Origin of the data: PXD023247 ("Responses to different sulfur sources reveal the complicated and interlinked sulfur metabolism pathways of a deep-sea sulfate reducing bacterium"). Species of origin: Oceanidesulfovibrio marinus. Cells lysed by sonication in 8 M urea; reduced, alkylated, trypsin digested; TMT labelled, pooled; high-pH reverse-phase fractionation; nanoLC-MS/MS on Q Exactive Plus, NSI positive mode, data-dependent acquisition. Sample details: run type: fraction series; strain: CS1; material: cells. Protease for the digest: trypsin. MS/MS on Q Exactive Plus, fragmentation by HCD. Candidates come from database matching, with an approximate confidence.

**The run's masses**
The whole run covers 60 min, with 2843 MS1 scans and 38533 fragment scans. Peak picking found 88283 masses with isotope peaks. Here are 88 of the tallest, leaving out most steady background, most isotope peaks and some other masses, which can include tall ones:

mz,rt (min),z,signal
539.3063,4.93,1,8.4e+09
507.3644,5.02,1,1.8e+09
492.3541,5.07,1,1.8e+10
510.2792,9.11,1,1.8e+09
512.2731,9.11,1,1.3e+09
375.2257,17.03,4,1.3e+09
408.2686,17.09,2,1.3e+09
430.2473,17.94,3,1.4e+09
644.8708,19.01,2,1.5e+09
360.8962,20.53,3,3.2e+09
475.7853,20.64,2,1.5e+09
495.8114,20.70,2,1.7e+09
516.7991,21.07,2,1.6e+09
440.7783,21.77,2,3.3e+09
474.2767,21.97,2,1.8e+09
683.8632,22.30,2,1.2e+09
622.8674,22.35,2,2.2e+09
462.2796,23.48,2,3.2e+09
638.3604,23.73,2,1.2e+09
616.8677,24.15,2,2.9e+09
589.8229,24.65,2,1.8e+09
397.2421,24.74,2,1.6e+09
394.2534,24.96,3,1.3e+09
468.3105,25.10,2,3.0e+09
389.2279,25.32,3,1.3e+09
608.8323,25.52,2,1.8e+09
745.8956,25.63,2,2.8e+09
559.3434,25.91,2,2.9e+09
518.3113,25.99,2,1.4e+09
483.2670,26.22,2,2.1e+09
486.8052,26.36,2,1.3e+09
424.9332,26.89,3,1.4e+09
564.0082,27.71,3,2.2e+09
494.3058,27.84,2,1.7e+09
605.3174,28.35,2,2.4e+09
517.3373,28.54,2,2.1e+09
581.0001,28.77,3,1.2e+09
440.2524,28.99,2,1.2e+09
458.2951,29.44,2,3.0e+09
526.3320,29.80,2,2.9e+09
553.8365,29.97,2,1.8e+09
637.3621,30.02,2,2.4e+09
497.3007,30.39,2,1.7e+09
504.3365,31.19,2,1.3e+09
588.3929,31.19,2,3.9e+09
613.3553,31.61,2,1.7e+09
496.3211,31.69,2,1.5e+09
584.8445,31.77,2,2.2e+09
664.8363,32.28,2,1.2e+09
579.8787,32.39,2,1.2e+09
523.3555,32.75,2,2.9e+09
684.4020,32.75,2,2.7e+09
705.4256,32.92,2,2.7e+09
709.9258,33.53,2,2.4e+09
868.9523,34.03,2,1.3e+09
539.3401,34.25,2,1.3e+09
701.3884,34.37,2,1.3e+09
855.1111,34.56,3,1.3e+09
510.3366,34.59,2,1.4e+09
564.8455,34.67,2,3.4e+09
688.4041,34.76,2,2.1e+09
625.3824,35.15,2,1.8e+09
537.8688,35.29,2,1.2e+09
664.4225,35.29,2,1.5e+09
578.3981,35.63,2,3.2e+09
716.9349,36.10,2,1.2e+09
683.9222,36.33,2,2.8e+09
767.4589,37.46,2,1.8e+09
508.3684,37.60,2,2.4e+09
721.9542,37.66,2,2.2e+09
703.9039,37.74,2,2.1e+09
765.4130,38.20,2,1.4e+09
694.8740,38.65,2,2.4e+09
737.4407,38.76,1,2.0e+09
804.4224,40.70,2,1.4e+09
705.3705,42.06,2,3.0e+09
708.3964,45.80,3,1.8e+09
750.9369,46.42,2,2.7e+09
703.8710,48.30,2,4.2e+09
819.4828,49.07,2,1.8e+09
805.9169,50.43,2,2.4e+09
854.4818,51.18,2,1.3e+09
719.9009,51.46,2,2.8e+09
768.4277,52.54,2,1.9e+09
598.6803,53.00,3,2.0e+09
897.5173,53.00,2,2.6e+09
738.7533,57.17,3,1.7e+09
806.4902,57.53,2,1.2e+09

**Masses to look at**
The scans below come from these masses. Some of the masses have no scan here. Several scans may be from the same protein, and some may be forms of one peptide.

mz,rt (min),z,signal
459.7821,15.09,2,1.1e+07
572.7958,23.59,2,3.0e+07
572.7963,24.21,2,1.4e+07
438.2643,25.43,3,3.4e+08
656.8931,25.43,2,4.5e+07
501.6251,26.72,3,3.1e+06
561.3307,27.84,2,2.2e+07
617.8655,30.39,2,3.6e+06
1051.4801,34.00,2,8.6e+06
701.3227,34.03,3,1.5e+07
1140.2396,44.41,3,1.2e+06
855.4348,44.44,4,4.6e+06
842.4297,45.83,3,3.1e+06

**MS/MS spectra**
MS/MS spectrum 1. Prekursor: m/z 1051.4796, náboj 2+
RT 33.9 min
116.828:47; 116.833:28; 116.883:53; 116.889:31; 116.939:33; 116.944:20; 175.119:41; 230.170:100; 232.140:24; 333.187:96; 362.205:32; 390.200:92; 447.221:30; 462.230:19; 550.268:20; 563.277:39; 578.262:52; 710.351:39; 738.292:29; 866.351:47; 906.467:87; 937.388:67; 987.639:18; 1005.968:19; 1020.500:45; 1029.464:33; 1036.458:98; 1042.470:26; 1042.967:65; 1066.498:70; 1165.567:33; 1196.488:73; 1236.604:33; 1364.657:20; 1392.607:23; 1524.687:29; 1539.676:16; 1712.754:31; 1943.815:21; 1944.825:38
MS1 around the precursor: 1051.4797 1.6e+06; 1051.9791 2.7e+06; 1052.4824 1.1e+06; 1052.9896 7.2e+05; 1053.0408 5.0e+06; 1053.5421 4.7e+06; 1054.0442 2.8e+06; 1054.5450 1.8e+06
Peak labels:
intact tag 230.170
b7 1036.458
y3 333.187
b1 390.200
y8 906.467
b8 1196.488
y9 1066.498
b6 937.388
parent-17^2 1042.967
b3 578.262
b5 866.351
y1 175.119
y5 563.277
y6 710.351
y11 1236.604
y10 1165.567
a1 362.205
y15 1712.754
b2 447.221
b4 738.292
y13 1524.687
parent-18^2 1042.470
y2 232.140
b10 1392.607
a3 550.268
y12 1364.657
y4 462.230
b11 1539.676
Sequences that fit:
1) [+229.1629]-C[+57.0215]GMC[+57.0215]QAVC[+57.0215]PVFTETGR [very high, 99%]
Source protein: Glycolate oxidase iron-sulfur subunit (DQK91_10495, A0A6P1ZFR7)

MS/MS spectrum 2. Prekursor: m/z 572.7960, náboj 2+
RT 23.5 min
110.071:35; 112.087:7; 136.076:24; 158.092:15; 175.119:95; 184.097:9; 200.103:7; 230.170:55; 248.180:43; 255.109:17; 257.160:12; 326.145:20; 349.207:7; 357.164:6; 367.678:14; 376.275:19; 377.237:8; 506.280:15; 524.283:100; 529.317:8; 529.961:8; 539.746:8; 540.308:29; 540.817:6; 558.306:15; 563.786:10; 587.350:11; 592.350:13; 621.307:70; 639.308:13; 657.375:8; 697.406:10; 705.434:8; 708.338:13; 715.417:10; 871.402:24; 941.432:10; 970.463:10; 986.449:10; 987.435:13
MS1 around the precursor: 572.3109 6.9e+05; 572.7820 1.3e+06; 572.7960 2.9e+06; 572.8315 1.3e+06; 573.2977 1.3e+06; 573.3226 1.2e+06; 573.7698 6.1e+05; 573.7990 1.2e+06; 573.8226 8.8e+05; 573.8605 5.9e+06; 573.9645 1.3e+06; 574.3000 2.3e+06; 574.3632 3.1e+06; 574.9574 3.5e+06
Peak labels:
y4 524.283
y1 175.119
b3 621.307
intact tag 230.170
Y immonium 136.076
b5 871.402
y1-17 158.092
b2 506.280
y5 639.308
b4 708.338
y2-17 257.160
parent-18^2 563.786
b6 970.463
b1 377.237
R-17 immonium 112.087
Sequences that fit:
1) [+229.1629]-FEN[+0.9840]SYVR [very high, 99%]
Source protein: Phosphoribosylamine--glycine ligase (purD, A0ABX6NHR4)

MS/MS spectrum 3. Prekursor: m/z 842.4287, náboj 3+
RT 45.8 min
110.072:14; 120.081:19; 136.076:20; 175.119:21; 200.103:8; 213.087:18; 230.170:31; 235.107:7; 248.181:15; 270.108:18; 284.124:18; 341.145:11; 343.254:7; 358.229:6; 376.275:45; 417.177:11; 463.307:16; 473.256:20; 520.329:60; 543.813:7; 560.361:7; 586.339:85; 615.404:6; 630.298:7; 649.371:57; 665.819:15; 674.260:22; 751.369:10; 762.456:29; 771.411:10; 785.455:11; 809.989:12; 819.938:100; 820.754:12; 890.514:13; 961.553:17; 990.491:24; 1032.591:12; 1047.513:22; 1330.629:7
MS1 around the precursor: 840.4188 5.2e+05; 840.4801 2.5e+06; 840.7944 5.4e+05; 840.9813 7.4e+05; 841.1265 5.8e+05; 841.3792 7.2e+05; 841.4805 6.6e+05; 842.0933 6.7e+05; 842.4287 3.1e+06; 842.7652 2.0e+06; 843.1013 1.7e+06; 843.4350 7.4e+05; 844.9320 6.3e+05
Peak labels:
b3 586.339
y3 520.329
y4 649.371
y1 376.275
intact tag 230.170
y5 762.456
b6 990.491
b7 1047.513
int(PC[+57.0215]FGPD) 674.260
b2 473.256
Y immonium 136.076
F immonium 120.081
int(GPD) 270.108
int(PDA) 284.124
int(PD) 213.087
y7 961.553
y2 463.307
y6 890.514
y8 1032.591
int(FGPD) 417.177
int(GPDA) 341.145
int(AQ) 200.103
b10 1330.629
int(AY) 235.107
b1 358.229
Sequences that fit:
1) [+229.1629]-QDIPC[+57.0215]FGPDAYAAQLEGSK[+229.1629] [very high, 99%]
Source protein: Phosphoribosylamine--glycine ligase (purD, A0ABX6NHR4)

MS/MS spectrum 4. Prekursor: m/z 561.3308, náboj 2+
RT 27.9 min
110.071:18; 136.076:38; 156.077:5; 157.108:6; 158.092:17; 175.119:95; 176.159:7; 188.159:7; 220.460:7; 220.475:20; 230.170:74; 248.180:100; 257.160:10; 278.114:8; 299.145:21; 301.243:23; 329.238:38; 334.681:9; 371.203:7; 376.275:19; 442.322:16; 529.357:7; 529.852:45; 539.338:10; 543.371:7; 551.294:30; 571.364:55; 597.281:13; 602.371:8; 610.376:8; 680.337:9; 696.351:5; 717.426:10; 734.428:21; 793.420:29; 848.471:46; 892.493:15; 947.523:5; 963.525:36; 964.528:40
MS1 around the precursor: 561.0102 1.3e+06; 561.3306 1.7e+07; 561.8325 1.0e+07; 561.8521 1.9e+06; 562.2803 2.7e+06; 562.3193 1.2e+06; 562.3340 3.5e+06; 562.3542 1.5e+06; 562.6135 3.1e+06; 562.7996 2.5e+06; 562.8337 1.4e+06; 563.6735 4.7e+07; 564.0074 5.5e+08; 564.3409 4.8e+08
Peak labels:
y1 175.119
intact tag 230.170
b3 571.364
b5 848.471
b1 329.238
Y immonium 136.076
y4 551.294
y6 793.420
a1 301.243
b4 734.428
y1-17 158.092
b2 442.322
y2-17 257.160
y5 680.337
int(YN) 278.114
y3-17 371.203
a3 543.371
y1-18 157.108
Sequences that fit:
1) [+229.1629]-VLEYNVR [very high, 99%]
Source protein: Phosphoribosylamine--glycine ligase (purD, A0ABX6NHR4)

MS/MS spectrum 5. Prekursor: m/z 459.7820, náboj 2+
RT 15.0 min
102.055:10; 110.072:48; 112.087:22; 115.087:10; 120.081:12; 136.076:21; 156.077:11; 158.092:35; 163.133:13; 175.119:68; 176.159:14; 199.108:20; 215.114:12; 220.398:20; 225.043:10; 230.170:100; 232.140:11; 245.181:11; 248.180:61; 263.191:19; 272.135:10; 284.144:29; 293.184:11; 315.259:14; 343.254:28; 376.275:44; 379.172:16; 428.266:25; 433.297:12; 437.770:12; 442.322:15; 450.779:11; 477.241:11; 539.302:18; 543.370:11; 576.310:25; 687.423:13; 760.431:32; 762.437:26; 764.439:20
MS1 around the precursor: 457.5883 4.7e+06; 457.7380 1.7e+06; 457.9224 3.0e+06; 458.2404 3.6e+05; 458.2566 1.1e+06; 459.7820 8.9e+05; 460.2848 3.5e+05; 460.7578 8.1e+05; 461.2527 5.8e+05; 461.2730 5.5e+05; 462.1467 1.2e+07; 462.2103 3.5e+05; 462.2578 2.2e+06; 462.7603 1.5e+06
Peak labels:
intact tag 230.170
y1 175.119
y1-17 158.092
b1 343.254
y6 576.310
R-17 immonium 112.087
b2 442.322
a1 315.259
b5 687.423
y2-17 215.114
y5 477.241
b3 543.370
parent-18^2 450.779
y2 232.140
y3-17 272.135
Sequences that fit:
1) [+229.1629]-LVTSGGR [very high, 99%]
Source protein: Phosphoribosylamine--glycine ligase (purD, A0ABX6NHR4)

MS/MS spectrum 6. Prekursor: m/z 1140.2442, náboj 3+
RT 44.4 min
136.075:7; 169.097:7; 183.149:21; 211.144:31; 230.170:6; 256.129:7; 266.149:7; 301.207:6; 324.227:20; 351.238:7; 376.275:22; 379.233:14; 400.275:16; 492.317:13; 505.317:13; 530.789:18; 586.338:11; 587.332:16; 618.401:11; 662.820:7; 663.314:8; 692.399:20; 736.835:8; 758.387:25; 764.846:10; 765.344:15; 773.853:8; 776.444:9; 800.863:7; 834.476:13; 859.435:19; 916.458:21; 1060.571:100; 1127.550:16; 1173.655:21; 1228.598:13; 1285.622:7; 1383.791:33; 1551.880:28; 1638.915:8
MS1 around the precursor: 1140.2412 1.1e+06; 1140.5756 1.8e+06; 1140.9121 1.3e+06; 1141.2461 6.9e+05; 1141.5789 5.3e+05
Peak labels:
y7 1060.571
y10 1383.791
int(PI) 211.144
y12 1551.880
b6 758.387
y1 376.275
b8 916.458
y8 1173.655
int(PI-28) 183.149
y10^2 692.399
int(PIL) 324.227
b7 859.435
y7^2 530.789
b10 1127.550
y8^2 587.332
b2 400.275
int(PAPI) 379.233
int(PAPIL) 492.317
b11 1228.598
y2 505.317
y5 834.476
b4 586.338
y3 618.401
y12^2 776.444
y13 1638.915
int(PA) 169.097
Y immonium 136.075
int(TGP) 256.129
b12 1285.622
int(PAP) 266.149
intact tag 230.170
b1 301.207
Sequences that fit:
1) [+229.1629]-AVGEGDTGPNTGGM[+15.9949]GAYSPAPILPESELEK[+229.1629] [very high, 99%]
Source protein: Phosphoribosylamine--glycine ligase (purD, A0ABX6NHR4)

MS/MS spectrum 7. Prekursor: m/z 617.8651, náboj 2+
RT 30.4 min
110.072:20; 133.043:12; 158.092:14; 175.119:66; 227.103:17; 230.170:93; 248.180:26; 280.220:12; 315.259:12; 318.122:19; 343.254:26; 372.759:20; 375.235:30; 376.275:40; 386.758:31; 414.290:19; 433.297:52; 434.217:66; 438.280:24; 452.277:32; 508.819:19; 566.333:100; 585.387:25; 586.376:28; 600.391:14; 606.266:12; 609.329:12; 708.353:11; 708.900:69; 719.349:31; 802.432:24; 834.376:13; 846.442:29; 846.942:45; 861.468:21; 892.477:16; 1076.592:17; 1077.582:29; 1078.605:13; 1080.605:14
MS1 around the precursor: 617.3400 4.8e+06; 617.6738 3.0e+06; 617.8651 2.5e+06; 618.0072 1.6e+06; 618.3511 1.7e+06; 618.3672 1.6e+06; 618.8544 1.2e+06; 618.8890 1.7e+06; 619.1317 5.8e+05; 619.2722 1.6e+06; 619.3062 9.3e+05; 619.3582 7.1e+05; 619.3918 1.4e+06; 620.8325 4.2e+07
Peak labels:
intact tag 230.170
y2 433.297
y1 376.275
b1 343.254
b5 802.432
b2 414.290
y6 892.477
C(cam) immonium 133.043
a1 315.259
y4 708.353
Sequences that fit:
1) [+229.1629]-LALC[+57.0215]DGK[+229.1629] [very high, 98%]
Source protein: Phosphoribosylamine--glycine ligase (purD, A0ABX6NHR4)

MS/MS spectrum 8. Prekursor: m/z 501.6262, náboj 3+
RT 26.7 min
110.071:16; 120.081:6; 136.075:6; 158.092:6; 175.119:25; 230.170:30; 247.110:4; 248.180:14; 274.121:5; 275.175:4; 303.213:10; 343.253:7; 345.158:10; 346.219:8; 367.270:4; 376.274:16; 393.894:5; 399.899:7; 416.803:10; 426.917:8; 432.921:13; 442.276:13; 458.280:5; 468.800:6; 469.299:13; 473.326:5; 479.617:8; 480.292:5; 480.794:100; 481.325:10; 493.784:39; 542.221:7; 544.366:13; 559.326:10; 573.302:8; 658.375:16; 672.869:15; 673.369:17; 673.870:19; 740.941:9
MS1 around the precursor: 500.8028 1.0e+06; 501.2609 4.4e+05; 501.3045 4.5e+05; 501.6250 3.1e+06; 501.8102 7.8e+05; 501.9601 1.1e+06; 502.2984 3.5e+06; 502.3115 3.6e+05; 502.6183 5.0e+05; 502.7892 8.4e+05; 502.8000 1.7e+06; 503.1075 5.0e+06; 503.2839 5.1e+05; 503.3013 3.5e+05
Peak labels: nothing assigned
Sequences that fit: no peptide assigned

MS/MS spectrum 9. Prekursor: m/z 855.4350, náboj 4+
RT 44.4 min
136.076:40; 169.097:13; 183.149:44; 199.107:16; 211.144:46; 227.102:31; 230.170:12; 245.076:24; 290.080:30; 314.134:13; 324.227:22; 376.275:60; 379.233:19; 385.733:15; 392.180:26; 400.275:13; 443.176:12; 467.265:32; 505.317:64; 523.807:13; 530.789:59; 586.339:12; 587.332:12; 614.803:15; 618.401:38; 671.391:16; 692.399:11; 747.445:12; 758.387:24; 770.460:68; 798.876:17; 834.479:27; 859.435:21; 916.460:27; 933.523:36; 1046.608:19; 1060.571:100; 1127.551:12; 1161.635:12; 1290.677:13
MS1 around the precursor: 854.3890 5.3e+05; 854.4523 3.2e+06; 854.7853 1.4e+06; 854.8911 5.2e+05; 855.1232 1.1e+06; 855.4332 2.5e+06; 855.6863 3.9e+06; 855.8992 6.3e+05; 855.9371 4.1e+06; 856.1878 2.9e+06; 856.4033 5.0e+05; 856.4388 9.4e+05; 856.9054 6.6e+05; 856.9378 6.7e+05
The same neutral mass as scan 6, in a different charge state and at about the same time. Recurring here: scan 6's y1, y2, y3, y5, y7, y7^2, y8^2 and y10^2.
Peak labels:
y7 1060.571
y2 505.317
y1 376.275
y7^2 530.789
int(PI) 211.144
int(PI-28) 183.149
Y immonium 136.076
y3 618.401
int(PE) 227.102
b8 916.460
y5 834.479
b6 758.387
int(PIL) 324.227
b7 859.435
int(PAPI) 379.233
int(PE-28) 199.107
int(PA) 169.097
b2 400.275
int(PES) 314.134
b10 1127.551
y4 747.445
b4 586.339
intact tag 230.170
y8^2 587.332
int(PESE) 443.176
y10^2 692.399
Sequences that fit:
1) [+229.1629]-AVGEGDTGPNTGGM[+15.9949]GAYSPAPILPESELEK[+229.1629] [high, 90%]
Source protein: Phosphoribosylamine--glycine ligase (purD, A0ABX6NHR4)

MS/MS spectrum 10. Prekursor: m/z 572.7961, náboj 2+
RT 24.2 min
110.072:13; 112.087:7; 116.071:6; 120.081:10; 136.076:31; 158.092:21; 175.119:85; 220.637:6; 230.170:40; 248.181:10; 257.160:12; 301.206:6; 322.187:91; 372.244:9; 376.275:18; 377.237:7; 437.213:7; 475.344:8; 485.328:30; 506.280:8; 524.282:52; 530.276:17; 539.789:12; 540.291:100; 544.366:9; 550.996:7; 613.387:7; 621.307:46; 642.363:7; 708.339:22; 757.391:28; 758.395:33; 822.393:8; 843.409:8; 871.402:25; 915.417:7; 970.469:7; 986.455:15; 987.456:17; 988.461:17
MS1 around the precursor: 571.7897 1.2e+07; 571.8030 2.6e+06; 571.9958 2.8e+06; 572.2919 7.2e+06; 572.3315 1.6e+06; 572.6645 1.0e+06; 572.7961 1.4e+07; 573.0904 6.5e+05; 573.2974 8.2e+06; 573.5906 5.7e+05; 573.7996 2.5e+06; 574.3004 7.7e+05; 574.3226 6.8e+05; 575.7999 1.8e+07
The same precursor as scan 2. The peaks in common include that scan's b1, b2, b3, b4, b5, b6, y1 and y4.
Peak labels:
y1 175.119
y4 524.282
b3 621.307
intact tag 230.170
Y immonium 136.076
b5 871.402
b4 708.339
y1-17 158.092
y2-17 257.160
F immonium 120.081
b2 506.280
a5 843.409
R-17 immonium 112.087
b6 970.469
b1 377.237
Sequences that fit:
1) [+229.1629]-FEN[+0.9840]SYVR [very high, 99%]
Source protein: Phosphoribosylamine--glycine ligase (purD, A0ABX6NHR4)

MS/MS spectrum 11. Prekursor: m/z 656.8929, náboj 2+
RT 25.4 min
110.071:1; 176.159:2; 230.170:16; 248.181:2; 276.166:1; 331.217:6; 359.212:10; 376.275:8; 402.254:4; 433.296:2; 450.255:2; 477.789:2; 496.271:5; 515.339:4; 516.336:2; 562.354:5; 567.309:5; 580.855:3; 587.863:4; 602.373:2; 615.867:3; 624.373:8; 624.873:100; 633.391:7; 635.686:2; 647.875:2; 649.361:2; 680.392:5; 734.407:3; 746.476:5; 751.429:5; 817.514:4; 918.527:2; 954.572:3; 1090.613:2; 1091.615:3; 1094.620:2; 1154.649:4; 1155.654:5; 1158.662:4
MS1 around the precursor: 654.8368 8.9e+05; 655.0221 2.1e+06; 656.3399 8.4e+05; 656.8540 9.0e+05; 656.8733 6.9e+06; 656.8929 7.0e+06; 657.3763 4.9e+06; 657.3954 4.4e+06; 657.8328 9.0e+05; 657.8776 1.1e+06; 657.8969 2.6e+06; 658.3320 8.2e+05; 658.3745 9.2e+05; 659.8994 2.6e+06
Peak labels:
intact tag 230.170
b1 359.212
y1 376.275
y3 633.391
a1 331.217
b3 567.309
y2 562.354
y4 746.476
b4 680.392
b2 496.271
b5 751.429
y5 817.514
y6 954.572
y6^2 477.789
H immonium 110.071
Sequences that fit:
1) [+229.1629]-EHALAWK[+229.1629] [very high, 99%]
Source protein: Phosphoribosylamine--glycine ligase (purD, A0ABX6NHR4)

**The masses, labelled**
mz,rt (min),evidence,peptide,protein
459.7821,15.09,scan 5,[+229.1629]-LVTSGGR,purD
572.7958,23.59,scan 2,[+229.1629]-FEN[+0.9840]SYVR,purD
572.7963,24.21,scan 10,[+229.1629]-FEN[+0.9840]SYVR,purD
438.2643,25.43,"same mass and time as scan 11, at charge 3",[+229.1629]-EHALAWK[+229.1629],purD
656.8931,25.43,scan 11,[+229.1629]-EHALAWK[+229.1629],purD
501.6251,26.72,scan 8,no label,-
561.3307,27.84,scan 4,[+229.1629]-VLEYNVR,purD
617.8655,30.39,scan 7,[+229.1629]-LALC[+57.0215]DGK[+229.1629],purD
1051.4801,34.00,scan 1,[+229.1629]-C[+57.0215]GMC[+57.0215]QAVC[+57.0215]PVFTETGR,Glycolate oxidase iron-sulfur subunit (A0A6P1ZFR7)
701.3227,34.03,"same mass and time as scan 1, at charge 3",[+229.1629]-C[+57.0215]GMC[+57.0215]QAVC[+57.0215]PVFTETGR,Glycolate oxidase iron-sulfur subunit (A0A6P1ZFR7)
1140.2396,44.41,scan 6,[+229.1629]-AVGEGDTGPNTGGM[+15.9949]GAYSPAPILPESELEK[+229.1629],purD
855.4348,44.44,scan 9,[+229.1629]-AVGEGDTGPNTGGM[+15.9949]GAYSPAPILPESELEK[+229.1629],purD
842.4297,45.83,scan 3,[+229.1629]-QDIPC[+57.0215]FGPDAYAAQLEGSK[+229.1629],purD

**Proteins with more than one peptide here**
- Scans 2, 3, 4, 5, 6, 7, 9, 10 and 11: 7 peptides of Phosphoribosylamine--glycine ligase (purD, A0ABX6NHR4). These scans cover residues 12-18, 85-103, 196-202, 215-244, 281-287, 374-380 and 407-413 of its 423 residues.